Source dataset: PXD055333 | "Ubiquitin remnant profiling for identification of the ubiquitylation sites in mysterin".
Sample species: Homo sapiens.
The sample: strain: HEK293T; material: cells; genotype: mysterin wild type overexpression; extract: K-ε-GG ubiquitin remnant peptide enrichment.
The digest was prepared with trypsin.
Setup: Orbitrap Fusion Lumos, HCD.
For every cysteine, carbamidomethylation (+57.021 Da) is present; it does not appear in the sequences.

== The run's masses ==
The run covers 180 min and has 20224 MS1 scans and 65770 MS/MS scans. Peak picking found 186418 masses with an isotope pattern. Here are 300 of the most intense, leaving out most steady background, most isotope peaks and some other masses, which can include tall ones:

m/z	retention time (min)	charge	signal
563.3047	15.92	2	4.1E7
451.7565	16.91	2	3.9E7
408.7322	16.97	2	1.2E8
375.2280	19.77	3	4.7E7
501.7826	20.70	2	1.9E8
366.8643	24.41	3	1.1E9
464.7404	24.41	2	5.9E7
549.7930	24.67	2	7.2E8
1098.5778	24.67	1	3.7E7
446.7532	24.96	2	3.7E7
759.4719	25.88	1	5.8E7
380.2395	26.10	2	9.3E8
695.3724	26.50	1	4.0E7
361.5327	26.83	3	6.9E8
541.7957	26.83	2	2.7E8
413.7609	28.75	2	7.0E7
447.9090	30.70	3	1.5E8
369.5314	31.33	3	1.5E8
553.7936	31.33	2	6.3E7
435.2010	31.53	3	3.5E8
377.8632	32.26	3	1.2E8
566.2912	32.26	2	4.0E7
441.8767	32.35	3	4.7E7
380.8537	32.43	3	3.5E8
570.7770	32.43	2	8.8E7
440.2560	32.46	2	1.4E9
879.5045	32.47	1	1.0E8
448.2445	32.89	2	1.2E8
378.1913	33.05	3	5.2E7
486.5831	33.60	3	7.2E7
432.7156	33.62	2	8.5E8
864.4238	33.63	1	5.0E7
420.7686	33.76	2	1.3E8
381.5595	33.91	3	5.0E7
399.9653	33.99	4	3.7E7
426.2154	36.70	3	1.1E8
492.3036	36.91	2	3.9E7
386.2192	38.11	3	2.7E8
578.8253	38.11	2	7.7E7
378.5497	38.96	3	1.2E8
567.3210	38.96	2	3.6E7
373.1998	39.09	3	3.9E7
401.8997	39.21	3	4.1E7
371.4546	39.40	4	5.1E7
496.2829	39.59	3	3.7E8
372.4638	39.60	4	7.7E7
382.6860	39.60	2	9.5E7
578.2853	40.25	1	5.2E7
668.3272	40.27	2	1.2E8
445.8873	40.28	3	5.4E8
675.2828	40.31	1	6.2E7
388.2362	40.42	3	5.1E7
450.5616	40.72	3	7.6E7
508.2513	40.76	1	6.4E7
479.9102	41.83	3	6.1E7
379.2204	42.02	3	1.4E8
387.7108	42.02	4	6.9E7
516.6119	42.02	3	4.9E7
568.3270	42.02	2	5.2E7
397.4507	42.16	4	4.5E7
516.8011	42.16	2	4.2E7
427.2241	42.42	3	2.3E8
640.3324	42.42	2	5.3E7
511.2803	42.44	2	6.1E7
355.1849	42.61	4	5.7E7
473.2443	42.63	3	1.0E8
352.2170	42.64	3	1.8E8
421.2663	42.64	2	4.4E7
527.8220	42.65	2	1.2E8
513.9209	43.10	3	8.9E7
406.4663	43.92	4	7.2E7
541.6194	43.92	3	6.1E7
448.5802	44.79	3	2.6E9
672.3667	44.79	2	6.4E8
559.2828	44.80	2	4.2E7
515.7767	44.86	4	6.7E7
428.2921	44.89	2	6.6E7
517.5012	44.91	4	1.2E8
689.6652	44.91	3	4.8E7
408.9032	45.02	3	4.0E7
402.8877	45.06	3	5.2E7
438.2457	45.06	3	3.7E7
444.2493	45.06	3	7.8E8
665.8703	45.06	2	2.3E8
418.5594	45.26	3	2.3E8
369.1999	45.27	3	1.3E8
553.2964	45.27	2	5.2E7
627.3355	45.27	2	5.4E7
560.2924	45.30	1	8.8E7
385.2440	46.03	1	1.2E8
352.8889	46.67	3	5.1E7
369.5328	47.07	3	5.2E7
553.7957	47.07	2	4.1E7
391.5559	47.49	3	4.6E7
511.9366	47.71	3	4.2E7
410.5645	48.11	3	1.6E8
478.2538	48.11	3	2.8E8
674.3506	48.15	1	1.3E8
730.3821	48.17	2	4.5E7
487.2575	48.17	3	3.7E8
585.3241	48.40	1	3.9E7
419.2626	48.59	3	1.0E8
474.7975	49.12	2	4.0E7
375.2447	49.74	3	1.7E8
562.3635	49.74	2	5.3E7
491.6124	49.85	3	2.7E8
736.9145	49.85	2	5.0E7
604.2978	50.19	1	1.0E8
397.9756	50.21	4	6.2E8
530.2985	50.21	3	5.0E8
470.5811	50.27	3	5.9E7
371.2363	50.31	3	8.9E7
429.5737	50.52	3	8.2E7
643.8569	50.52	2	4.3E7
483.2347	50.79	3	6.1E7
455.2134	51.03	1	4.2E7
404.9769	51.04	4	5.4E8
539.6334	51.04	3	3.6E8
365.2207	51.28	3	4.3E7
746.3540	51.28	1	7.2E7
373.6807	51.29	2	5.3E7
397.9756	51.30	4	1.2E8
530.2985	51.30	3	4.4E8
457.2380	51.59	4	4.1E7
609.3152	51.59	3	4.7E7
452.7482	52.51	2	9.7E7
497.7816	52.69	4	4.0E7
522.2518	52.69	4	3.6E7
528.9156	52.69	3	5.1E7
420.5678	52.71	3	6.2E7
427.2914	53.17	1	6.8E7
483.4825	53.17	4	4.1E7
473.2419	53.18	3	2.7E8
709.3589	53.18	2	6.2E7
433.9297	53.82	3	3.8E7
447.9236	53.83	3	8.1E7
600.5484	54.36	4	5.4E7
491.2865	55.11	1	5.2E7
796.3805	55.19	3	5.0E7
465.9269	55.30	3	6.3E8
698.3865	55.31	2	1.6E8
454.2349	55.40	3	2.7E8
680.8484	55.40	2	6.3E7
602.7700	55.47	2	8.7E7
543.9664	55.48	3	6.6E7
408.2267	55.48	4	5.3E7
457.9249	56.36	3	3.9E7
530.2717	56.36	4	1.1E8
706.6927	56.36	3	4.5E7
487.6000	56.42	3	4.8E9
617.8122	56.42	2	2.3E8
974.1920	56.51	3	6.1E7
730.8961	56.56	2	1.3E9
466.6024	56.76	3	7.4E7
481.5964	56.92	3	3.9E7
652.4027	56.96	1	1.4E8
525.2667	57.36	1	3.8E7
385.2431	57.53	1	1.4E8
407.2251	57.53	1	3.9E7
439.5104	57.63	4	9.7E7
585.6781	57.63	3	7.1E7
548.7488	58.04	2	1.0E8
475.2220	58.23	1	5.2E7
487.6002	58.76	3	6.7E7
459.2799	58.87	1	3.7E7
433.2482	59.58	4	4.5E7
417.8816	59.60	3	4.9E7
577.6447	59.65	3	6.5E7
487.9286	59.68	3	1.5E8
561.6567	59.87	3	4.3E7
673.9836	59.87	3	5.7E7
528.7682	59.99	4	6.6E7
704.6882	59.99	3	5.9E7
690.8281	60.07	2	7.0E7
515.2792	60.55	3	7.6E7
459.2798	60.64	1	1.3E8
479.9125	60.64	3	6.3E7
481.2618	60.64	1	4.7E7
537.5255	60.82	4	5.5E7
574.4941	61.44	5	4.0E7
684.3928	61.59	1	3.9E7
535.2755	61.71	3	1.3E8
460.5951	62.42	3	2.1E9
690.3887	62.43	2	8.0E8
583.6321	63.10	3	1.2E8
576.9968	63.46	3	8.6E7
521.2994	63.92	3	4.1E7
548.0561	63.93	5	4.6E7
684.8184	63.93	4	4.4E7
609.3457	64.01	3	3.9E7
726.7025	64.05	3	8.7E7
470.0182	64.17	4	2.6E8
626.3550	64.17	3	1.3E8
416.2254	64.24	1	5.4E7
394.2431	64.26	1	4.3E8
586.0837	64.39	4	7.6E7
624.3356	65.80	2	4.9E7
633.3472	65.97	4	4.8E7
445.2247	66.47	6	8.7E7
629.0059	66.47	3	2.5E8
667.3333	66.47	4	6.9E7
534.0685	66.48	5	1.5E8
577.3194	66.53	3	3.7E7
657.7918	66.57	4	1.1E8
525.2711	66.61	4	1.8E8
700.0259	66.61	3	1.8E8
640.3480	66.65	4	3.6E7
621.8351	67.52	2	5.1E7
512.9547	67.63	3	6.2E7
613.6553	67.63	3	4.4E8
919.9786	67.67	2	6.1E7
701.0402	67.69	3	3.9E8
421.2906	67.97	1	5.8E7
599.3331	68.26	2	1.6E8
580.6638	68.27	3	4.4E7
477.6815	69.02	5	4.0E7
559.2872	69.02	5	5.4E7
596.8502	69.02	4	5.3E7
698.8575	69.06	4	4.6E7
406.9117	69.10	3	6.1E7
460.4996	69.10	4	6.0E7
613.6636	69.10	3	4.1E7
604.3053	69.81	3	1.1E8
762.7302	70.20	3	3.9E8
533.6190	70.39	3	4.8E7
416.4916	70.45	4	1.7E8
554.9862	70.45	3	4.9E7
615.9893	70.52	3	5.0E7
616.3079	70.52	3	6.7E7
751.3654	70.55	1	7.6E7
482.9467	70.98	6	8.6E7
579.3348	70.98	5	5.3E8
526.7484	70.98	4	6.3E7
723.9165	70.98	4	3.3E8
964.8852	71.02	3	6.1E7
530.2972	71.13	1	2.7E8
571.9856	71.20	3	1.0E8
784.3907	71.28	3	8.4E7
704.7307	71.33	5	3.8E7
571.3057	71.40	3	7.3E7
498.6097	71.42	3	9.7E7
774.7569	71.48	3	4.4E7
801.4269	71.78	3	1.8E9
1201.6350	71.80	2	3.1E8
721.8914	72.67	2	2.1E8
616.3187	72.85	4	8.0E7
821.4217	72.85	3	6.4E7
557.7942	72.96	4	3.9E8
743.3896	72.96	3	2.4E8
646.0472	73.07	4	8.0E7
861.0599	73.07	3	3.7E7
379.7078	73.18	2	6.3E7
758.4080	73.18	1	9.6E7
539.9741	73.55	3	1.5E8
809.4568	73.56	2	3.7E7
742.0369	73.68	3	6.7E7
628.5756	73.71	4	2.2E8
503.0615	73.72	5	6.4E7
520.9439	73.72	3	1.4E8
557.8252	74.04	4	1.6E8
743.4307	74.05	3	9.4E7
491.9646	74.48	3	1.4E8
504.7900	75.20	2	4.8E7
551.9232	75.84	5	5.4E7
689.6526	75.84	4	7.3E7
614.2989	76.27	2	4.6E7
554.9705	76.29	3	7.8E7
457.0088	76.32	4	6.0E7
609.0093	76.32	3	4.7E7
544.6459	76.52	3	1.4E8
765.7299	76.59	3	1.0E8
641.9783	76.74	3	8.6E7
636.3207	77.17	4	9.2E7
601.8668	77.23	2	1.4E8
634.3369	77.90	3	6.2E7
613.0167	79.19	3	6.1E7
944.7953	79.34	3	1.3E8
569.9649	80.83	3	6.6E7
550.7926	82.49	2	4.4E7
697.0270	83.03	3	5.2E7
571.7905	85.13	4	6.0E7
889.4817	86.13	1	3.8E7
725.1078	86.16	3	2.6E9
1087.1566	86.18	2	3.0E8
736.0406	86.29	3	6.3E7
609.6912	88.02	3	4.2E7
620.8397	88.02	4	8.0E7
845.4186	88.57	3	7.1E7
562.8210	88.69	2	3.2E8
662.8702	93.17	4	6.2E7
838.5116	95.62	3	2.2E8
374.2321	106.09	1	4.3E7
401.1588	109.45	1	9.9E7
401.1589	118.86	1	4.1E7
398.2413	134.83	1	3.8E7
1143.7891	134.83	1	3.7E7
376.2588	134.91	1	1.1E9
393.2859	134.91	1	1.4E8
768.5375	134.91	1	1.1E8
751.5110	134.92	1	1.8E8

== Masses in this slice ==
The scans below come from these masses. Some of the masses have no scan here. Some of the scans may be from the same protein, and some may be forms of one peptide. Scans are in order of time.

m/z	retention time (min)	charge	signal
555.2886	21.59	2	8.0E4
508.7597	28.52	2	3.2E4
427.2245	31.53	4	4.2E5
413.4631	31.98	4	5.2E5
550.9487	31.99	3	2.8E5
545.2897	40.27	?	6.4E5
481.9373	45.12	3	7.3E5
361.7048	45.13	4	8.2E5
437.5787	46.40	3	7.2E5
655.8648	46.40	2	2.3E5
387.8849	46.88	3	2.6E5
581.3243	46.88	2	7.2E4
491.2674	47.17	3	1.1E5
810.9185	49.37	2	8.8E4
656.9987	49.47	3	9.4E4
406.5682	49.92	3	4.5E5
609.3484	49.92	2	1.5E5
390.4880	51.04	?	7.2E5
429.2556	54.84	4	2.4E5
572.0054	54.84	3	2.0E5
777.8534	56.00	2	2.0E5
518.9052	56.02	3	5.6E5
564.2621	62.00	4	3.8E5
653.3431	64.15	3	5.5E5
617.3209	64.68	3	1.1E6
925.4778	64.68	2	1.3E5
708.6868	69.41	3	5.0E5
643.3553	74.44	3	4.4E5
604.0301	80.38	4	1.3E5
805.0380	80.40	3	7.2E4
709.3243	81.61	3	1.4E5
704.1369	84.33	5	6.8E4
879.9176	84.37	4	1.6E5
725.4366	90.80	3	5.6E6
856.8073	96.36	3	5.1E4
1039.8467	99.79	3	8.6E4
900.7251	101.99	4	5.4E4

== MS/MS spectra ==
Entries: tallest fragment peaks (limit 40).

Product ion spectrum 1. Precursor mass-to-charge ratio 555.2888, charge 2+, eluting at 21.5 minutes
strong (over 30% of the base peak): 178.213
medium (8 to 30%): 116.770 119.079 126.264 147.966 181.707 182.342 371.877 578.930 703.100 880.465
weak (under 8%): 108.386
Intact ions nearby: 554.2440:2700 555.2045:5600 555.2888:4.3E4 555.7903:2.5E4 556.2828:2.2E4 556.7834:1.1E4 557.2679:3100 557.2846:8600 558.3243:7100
Top hit: TQK[+114.0429]TAYQR
Assignment confidence: tentative
Peak identities:
880.47: y6

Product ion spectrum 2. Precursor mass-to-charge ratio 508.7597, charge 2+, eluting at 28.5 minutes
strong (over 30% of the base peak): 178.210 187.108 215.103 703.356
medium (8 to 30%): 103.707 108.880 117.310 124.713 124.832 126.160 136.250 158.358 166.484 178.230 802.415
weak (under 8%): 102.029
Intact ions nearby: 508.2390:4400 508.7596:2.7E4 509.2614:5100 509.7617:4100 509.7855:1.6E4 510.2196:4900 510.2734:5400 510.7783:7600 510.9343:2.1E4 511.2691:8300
Top hit: DVVGDK[+114.0429]NR
Assignment confidence: good
Peak identities:
703.36: y5
802.42: y6
215.10: b2
187.11: a2

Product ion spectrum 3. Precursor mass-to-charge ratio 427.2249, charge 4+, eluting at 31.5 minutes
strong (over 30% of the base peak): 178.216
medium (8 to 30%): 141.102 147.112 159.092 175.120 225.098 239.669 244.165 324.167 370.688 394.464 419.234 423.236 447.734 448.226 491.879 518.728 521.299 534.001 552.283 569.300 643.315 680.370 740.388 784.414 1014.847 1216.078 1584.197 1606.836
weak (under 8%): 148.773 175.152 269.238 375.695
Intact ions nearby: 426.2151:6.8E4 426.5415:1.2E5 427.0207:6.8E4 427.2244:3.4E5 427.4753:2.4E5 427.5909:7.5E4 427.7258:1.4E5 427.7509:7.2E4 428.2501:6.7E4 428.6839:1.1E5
Top hit: HSVVEK[+114.0429]QGEWHKK
Assignment confidence: fair
Next best: HSVVEKQGEWHK[+114.0429]K, speculative
The peaks do not settle the modification site.
Peak identities (best match):
147.11: y1
784.41: y6
225.10: b2
324.17: b3
423.24: b4
552.28: b5
447.73: y7-H2O++
448.23: y7-NH3++
569.30: y8-NH3++
159.09: imm. W

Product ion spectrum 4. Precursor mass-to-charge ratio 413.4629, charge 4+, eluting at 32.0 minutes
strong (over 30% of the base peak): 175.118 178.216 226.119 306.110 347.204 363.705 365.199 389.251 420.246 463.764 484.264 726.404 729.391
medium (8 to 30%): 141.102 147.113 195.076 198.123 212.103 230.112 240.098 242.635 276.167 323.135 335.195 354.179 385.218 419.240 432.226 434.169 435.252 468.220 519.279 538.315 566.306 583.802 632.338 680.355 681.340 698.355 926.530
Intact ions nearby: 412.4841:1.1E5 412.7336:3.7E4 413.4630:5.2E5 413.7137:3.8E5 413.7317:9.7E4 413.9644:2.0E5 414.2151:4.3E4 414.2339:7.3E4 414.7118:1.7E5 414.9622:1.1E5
Top hit: NPQQQESLK[+114.0429]HATR
Assignment confidence: firm
Peak identities:
175.12: y1
276.17: y2
347.20: y3
484.26: y4
242.64: y4++
726.40: y5
363.71: y5++
420.25: y6++
926.53: y7
463.76: y7++
212.10: b2
468.22: b4
519.28: y8-H2O++
583.80: y9-NH3++
195.08: b2-NH3
323.14: b3-NH3
198.12: internal PQ-CO
226.12: internal PQ
354.18: internal PQQ

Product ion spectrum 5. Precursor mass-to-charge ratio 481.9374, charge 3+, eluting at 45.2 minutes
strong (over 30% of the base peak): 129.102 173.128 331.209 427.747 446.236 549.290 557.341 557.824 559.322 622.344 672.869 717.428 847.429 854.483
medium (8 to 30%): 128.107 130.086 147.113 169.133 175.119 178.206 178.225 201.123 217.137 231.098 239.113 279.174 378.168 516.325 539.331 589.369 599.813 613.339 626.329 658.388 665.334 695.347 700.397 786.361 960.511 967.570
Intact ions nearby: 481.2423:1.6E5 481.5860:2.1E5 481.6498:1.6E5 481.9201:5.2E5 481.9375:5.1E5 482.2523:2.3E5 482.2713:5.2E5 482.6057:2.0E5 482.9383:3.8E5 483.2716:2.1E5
Top hit: VTEFLHQSK[+114.0429]LK
Assignment confidence: firm
Peak identities:
147.11: y1
589.37: y4
717.43: y5
854.48: y6
427.75: y6++
967.57: y7
557.82: y8++
622.34: y9++
672.87: y10++
201.12: b2
129.10: y1-H2O
130.09: y1-NH3
700.40: y5-NH3
613.34: y9-H2O++
173.13: a2
378.17: internal TEF

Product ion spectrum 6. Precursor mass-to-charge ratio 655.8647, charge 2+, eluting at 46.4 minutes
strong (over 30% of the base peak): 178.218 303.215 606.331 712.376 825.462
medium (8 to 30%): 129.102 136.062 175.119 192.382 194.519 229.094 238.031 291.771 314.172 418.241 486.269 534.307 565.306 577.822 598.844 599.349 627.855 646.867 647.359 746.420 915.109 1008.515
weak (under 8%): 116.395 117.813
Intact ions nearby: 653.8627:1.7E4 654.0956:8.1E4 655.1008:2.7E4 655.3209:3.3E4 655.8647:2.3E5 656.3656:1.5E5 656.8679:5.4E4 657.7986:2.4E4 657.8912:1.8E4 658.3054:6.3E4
Top hit: VGSK[+114.0429]LFFDKR
Assignment confidence: firm
Peak identities:
175.12: y1
303.22: y2
418.24: y3
565.31: y4
712.38: y5
825.46: y6
534.31: y7++
577.82: y8++
606.33: y9++
486.27: b4
599.35: b5
746.42: b6
1008.52: b8
129.10: a2

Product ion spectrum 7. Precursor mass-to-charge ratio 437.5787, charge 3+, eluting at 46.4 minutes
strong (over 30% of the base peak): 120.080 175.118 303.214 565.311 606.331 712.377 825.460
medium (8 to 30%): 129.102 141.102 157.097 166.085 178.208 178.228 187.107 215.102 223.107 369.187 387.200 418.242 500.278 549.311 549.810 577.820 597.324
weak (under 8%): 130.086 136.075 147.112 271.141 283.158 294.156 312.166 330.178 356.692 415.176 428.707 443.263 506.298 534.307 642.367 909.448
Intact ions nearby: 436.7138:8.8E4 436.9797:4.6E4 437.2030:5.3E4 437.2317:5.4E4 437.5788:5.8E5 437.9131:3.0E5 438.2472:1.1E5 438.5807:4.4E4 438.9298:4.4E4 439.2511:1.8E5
The same neutral mass as scan 6, in a different charge state and at about the same time. Recurring here: scan 6's y2, y3, y4, y5, y6, y7++, y8++ and y9++.
Top hit: VGSK[+114.0429]LFFDKR
Assignment confidence: firm
Peak identities:
175.12: y1
303.21: y2
418.24: y3
565.31: y4
283.16: y4++
712.38: y5
356.69: y5++
825.46: y6
534.31: y7++
577.82: y8++
606.33: y9++
157.10: b2
597.32: y9-H2O++
129.10: a2
312.17: internal SK[+114.0429]-H2O
330.18: internal SK[+114.0429]
369.19: internal GSK[+114.0429]-H2O
387.20: internal GSK[+114.0429]
443.26: internal SK[+114.0429]L
120.08: imm. F

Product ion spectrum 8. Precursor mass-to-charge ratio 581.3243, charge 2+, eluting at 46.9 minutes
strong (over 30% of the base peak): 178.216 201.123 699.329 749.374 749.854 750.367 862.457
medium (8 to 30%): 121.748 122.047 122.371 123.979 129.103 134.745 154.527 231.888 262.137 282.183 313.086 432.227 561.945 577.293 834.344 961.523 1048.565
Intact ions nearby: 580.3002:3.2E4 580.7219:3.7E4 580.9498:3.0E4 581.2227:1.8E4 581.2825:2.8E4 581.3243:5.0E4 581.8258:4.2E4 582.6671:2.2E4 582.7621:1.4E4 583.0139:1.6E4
Top hit: ISVLGK[+114.0429]GSMR
Assignment confidence: good
Peak identities:
749.37: y6
862.46: y7
961.52: y8
1048.57: y9
201.12: b2
282.18: b3-H2O

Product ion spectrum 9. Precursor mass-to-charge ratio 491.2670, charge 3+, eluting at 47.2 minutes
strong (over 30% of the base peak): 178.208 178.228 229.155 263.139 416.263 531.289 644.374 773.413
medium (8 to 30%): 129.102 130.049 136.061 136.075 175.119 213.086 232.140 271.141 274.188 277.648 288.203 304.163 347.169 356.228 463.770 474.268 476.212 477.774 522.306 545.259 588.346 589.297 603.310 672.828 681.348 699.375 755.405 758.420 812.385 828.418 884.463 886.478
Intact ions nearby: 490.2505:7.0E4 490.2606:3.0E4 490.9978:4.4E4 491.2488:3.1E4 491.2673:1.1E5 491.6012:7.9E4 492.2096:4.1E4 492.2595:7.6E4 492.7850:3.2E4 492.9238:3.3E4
Top hit: LK[+114.0429]TNQEIDQLR
Assignment confidence: firm
Peak identities:
175.12: y1
288.20: y2
416.26: y3
531.29: y4
644.37: y5
773.41: y6
356.23: b2
699.38: b5
828.42: b6
755.41: y6-H2O
277.65: b4-NH3++

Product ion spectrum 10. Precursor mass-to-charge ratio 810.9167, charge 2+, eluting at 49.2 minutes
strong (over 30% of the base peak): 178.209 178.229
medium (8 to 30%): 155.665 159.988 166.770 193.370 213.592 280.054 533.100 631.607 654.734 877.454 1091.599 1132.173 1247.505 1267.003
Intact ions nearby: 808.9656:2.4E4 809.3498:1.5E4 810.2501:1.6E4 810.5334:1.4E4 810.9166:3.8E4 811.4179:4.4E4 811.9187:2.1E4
Top hit: ISEAETLCTK[+114.0429]NLK
Assignment confidence: tentative
Next best: ISEAETLCTKNLK[+114.0429], speculative
The peaks do not settle the modification site.
Peak identities (best match):
877.45: y6
1091.60: y8

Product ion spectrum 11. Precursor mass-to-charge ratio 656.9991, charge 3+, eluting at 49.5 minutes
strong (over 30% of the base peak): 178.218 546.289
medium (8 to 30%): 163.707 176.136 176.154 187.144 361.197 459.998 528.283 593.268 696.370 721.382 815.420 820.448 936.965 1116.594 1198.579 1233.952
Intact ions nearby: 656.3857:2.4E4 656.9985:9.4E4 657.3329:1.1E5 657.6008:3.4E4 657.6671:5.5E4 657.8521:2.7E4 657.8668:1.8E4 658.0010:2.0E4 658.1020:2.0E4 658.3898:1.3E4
Top hit: ILDHLEVSCNK[+114.0429]PSTNK
Assignment confidence: tentative
Peak identities:
546.29: y5
721.38: b6
361.20: b6++
820.45: b7
528.28: y5-H2O

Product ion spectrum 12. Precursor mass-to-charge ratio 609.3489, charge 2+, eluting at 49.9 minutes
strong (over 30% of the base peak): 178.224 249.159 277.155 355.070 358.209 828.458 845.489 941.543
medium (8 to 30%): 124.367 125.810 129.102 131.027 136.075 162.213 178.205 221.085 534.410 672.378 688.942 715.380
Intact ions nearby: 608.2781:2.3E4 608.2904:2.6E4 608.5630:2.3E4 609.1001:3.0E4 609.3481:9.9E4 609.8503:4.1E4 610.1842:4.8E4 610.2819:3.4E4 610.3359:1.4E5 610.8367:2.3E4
Top hit: YLILK[+114.0429]DPNK
Assignment confidence: firm
Peak identities:
358.21: y3
715.38: y5
828.46: y6
941.54: y7
277.16: b2
129.10: y1-H2O
249.16: a2
136.08: imm. Y

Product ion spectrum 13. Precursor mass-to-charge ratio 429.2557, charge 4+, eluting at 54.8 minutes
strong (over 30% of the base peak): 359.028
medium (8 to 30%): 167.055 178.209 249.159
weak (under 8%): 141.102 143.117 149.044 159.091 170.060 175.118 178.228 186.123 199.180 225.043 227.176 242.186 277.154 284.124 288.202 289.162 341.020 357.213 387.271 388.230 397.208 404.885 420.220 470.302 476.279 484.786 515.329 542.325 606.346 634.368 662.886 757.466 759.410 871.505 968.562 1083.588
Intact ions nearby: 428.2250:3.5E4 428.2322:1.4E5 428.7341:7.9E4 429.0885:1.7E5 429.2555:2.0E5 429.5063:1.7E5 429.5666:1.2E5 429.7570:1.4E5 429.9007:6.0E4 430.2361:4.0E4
Top hit: YLILKDPNK[+114.0429]QVIR
Assignment confidence: firm
Peak identities:
175.12: y1
288.20: y2
387.27: y3
515.33: y4
757.47: y5
871.51: y6
968.56: y7
484.79: y7++
1083.59: y8
606.35: y9++
662.89: y10++
277.15: b2
249.16: a2
357.21: internal LKD

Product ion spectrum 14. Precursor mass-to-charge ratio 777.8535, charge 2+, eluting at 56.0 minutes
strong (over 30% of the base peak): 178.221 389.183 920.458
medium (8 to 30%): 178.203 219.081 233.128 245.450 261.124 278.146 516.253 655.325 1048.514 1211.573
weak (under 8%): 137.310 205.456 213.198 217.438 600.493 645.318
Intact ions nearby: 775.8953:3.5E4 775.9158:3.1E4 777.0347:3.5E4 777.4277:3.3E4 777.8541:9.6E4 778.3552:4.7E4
Top hit: DMPYQPFSK[+114.0429]GDR
Assignment confidence: good
Peak identities:
920.46: y7
1048.51: y8
1211.57: y9
516.25: y8-NH3++
219.08: a2
389.18: internal PYQ

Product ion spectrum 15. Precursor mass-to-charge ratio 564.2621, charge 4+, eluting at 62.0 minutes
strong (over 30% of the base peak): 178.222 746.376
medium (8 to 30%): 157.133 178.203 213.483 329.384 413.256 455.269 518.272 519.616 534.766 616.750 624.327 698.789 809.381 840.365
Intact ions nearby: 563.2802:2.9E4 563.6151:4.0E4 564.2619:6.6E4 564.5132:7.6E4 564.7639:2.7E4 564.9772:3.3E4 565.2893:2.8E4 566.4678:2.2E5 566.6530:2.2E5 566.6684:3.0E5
Top hit: GDSK[+114.0429]KDDEENYLDLFSHK
Assignment confidence: speculative
Next best: GDSKK[+114.0429]DDEENYLDLFSHK, speculative
The peaks do not settle the modification site.
Peak identities (best match):
518.27: y4
746.38: y6
616.75: b10++

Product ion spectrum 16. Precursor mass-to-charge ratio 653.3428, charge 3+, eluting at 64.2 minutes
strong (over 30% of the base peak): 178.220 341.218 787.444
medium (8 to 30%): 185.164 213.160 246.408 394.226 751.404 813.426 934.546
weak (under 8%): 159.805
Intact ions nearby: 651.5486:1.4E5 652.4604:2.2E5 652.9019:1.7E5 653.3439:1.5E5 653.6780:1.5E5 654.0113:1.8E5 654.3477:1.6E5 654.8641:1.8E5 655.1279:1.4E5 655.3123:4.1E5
Top hit: VLFSYGYGANVPTTAK[+114.0429]R
Assignment confidence: tentative
Peak identities:
787.44: y6
394.23: y6++
213.16: b2
185.16: a2

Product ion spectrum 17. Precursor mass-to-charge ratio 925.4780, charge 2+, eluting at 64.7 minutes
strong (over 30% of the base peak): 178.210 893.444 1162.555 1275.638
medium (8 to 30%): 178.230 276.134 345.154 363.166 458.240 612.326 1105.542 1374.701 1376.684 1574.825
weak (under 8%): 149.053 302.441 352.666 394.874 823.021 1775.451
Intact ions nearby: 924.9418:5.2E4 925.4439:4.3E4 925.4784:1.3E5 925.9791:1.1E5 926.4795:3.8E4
Top hit: FQSIVIGCALEDQK[+114.0429]K
Assignment confidence: good
Peak identities:
1105.54: y8
1162.56: y9
1275.64: y10
1374.70: y11
1574.83: y13
276.13: b2
363.17: b3
345.15: b3-H2O
458.24: b4-H2O

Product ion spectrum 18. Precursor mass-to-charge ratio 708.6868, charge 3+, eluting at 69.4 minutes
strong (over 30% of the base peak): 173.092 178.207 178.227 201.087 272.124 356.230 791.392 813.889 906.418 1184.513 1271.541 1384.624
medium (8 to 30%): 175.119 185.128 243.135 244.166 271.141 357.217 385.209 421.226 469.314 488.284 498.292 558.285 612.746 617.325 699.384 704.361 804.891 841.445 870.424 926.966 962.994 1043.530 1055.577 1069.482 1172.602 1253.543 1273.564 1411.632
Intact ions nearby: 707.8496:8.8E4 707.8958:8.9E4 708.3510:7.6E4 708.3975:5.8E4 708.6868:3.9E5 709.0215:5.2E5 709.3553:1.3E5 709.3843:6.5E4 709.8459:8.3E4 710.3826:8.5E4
Top hit: AEALIK[+114.0429]LSDYDSSEEAIR
Assignment confidence: firm
Peak identities:
175.12: y1
488.28: y4
617.33: y5
704.36: y6
791.39: y7
906.42: y8
1069.48: y9
1184.51: y10
1271.54: y11
1384.62: y12
813.89: y13++
870.42: y14++
926.97: y15++
201.09: b2
272.12: b3
385.21: b4
498.29: b5
1055.58: b9
1253.54: y11-H2O
173.09: a2
357.22: a4
185.13: internal AL
356.23: internal IK[+114.0429]
469.31: internal LIK[+114.0429]

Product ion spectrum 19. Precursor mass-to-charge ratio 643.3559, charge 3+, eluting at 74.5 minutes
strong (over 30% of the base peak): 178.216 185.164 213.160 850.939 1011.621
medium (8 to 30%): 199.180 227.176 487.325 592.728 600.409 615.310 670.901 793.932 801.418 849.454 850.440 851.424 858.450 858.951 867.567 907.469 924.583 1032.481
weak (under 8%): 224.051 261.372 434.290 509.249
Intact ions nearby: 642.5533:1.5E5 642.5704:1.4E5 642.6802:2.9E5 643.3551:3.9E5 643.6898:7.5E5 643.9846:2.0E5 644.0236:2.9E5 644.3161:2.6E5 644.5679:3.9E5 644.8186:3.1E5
Top hit: LVEMDSK[+114.0429]SGPGLIGLGIK
Assignment confidence: good
Peak identities:
487.33: y5
600.41: y6
867.57: y9
434.29: y9++
924.58: y10
1011.62: y11
670.90: y13++
793.93: y15++
858.45: y16++
213.16: b2
849.45: y16-H2O++
185.16: a2
199.18: internal LI-CO
227.18: internal LI
858.95: y16++ iso1

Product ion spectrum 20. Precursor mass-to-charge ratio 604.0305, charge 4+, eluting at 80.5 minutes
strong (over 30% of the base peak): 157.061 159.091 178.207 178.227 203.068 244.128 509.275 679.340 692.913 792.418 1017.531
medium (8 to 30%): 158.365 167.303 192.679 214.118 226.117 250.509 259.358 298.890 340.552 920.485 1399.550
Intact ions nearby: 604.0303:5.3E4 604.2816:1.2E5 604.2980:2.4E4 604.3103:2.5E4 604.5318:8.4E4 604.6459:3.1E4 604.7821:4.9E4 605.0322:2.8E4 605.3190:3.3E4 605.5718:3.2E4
Top hit: SDWEVKEEMDFPQLMK[+114.0429]MR
Assignment confidence: good
Peak identities:
679.34: y4
792.42: y5
920.49: y6
1017.53: y7
509.28: y7++
203.07: b2
159.09: imm. W

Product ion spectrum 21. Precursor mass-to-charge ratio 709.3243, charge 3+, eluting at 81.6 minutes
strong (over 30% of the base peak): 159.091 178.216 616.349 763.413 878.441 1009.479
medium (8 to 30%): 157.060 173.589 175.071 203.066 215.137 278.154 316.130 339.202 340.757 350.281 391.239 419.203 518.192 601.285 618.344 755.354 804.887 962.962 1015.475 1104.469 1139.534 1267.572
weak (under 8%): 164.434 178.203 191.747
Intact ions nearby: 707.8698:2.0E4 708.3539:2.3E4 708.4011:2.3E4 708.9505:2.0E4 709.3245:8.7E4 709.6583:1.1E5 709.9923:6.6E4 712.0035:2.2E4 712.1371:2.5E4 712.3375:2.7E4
Top hit: SDWEVK[+114.0429]EEMDFPQLMK
Assignment confidence: firm
Peak identities:
278.15: y2
391.24: y3
616.35: y5
763.41: y6
878.44: y7
1009.48: y8
1267.57: y10
755.35: y11++
804.89: y12++
203.07: b2
518.19: b4
175.07: a2
316.13: internal WE
339.20: internal PQL
159.09: imm. W

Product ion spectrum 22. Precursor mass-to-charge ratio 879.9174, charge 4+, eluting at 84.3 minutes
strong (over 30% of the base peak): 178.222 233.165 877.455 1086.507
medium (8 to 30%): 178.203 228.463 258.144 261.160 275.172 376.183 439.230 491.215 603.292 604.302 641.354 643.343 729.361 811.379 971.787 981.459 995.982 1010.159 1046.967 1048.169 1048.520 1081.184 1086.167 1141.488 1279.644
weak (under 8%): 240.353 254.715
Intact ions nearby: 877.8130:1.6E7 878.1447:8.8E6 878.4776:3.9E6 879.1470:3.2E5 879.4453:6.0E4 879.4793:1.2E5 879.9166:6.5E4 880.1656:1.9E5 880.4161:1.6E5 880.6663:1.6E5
Top hit: FLDDLGNAK[+114.0429]SHLMSLYSACSSEVPHGPVDQK
Assignment confidence: good
Peak identities:
275.17: y2
643.34: y6
877.46: y8
439.23: y8++
1279.64: y12
971.79: y26+++
1086.17: y29+++
261.16: b2
376.18: b3
491.22: b4
604.30: b5
258.14: y2-NH3
233.17: a2
603.29: internal PHGPVD
1086.51: y29+++ iso1

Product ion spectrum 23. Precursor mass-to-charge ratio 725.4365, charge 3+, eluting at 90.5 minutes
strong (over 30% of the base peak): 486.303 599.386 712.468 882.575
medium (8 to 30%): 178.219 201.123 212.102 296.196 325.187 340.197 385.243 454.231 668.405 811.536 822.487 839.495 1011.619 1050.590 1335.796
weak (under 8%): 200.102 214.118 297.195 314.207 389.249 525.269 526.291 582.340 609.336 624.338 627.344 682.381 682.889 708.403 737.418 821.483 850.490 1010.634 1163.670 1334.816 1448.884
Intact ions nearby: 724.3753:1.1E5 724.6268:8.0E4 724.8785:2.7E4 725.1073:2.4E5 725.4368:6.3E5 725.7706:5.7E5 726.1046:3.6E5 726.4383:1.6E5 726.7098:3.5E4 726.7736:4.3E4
Top hit: unknown

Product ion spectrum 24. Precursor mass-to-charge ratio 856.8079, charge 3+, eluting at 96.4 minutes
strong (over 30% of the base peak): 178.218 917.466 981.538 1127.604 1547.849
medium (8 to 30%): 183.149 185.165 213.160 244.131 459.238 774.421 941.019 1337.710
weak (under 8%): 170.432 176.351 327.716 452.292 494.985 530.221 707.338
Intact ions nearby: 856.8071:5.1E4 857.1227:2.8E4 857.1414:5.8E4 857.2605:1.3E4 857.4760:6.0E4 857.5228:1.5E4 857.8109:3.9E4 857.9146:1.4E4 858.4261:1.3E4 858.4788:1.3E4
Top hit: VLLYSLGGAFPIENIYSATK[+114.0429]IGK
Assignment confidence: tentative
Next best: VLLYSLGGAFPIENIYSATKIGK[+114.0429], speculative
The peaks do not settle the modification site.
Peak identities (best match):
981.54: y8
1337.71: y11
1547.85: y13
774.42: y13++
213.16: b2
185.17: a2

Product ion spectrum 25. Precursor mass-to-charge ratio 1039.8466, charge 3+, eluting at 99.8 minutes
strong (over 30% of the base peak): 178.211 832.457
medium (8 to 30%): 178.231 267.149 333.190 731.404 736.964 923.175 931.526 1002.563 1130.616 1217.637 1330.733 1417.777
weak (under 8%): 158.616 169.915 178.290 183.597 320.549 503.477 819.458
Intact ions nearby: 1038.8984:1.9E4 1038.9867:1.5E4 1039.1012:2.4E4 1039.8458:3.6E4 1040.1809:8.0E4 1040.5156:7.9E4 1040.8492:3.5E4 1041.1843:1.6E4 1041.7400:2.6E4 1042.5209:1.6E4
Top hit: FFENYNQSLEK[+114.0429]WSLSQAVTGLIDTGR
Assignment confidence: good
Peak identities:
333.19: y3
731.40: y7
832.46: y8
931.53: y9
1002.56: y10
1130.62: y11
1217.64: y12
1330.73: y13
1417.78: y14
267.15: a2

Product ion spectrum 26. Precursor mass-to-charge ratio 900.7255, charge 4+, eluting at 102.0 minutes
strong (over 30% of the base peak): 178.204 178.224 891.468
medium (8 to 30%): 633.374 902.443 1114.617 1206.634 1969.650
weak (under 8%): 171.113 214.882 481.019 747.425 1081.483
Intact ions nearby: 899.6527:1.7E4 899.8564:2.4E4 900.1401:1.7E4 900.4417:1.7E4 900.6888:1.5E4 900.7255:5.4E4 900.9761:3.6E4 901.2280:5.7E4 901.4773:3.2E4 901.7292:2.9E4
Top hit: AVLSDSPQLSEGKEIK[+114.0429]LEELIDSLGSNPFLTR
Assignment confidence: speculative
Next best: AVLSDSPQLSEGK[+114.0429]EIKLEELIDSLGSNPFLTR, speculative
The peaks do not settle the modification site.
Peak identities (best match):
633.37: y5
747.43: y6
891.47: y8
1206.63: y11
171.11: b2

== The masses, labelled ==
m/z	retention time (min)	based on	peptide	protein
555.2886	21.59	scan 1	TQK[+114.0429]TAYQR (uncertain)	EIF3D, if the peptide is right
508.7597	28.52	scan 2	DVVGDK[+114.0429]NR	SKIC3
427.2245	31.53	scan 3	HSVVEK[+114.0429]QGEWHKK (site uncertain)	HAUS6
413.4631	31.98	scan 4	NPQQQESLK[+114.0429]HATR	BAG2
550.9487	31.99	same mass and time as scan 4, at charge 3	NPQQQESLK[+114.0429]HATR	BAG2
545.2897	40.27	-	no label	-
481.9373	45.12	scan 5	VTEFLHQSK[+114.0429]LK	PIBF1
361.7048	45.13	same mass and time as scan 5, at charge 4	VTEFLHQSK[+114.0429]LK	PIBF1
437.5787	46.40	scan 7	VGSK[+114.0429]LFFDKR	EIF3D
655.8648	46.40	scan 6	VGSK[+114.0429]LFFDKR	EIF3D
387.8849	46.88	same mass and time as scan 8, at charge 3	ISVLGK[+114.0429]GSMR	KHDRBS1
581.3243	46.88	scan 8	ISVLGK[+114.0429]GSMR	KHDRBS1
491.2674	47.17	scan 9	LK[+114.0429]TNQEIDQLR	PIBF1
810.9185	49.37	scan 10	ISEAETLCTK[+114.0429]NLK (only a guess)	SKIC3, if the peptide is right
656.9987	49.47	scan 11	ILDHLEVSCNK[+114.0429]PSTNK (uncertain)	HAUS6, if the peptide is right
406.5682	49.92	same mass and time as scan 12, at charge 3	YLILK[+114.0429]DPNK	EIF3D
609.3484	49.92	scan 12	YLILK[+114.0429]DPNK	EIF3D
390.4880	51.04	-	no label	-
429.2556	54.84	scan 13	YLILKDPNK[+114.0429]QVIR	EIF3D
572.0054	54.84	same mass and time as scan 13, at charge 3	YLILKDPNK[+114.0429]QVIR	EIF3D
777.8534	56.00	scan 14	DMPYQPFSK[+114.0429]GDR	EIF3D
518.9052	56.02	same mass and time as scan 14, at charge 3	DMPYQPFSK[+114.0429]GDR	EIF3D
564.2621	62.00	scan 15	GDSK[+114.0429]KDDEENYLDLFSHK (only a guess)	KHDRBS1, if the peptide is right
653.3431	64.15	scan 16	VLFSYGYGANVPTTAK[+114.0429]R (uncertain)	PIBF1, if the peptide is right
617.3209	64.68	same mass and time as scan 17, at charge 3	FQSIVIGCALEDQK[+114.0429]K	BAG2
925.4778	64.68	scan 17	FQSIVIGCALEDQK[+114.0429]K	BAG2
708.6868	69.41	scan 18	AEALIK[+114.0429]LSDYDSSEEAIR	SKIC3
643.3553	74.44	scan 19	LVEMDSK[+114.0429]SGPGLIGLGIK	SKIC3
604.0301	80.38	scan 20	SDWEVKEEMDFPQLMK[+114.0429]MR	EIF3D
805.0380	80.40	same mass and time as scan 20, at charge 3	SDWEVKEEMDFPQLMK[+114.0429]MR	EIF3D
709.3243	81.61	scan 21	SDWEVK[+114.0429]EEMDFPQLMK	EIF3D
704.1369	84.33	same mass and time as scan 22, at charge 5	FLDDLGNAK[+114.0429]SHLMSLYSACSSEVPHGPVDQK	BAG2
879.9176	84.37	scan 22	FLDDLGNAK[+114.0429]SHLMSLYSACSSEVPHGPVDQK	BAG2
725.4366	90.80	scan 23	no label	-
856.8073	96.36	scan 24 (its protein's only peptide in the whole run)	VLLYSLGGAFPIENIYSATK[+114.0429]IGK (uncertain)	EYA4, if the peptide is right (rests on one peptide)
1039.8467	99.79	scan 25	FFENYNQSLEK[+114.0429]WSLSQAVTGLIDTGR	SKIC3
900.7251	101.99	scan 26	AVLSDSPQLSEGKEIK[+114.0429]LEELIDSLGSNPFLTR (only a guess)	HAUS6, if the peptide is right

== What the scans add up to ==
- Scans 2, 18, 19 and 25: 4 peptides of Superkiller complex protein 3 (SKIC3, Q6PGP7). These scans cover residues 264-281, 357-374, 505-512 and 1316-1341 of its 1564 residues. Scan 10 may belong here too.
- Scans 4, 17 and 22: 3 peptides of BAG family molecular chaperone regulator 2 (BAG2, O95816). These scans cover residues 103-115 and 124-169 of its 211 residues.
- Scans 5 and 9: 2 peptides of Progesterone-induced-blocking factor 1 (PIBF1, Q8WXW3). These scans cover residues 386-396 and 453-463 of its 757 residues. Scan 16 may belong here too.
- Scans 6, 7, 12, 13, 14, 20 and 21: 6 peptides of Eukaryotic translation initiation factor 3 subunit D (EIF3D, O15371). These scans cover residues 27-38, 166-183, 272-281 and 506-518 of its 548 residues. Scan 1 may belong here too.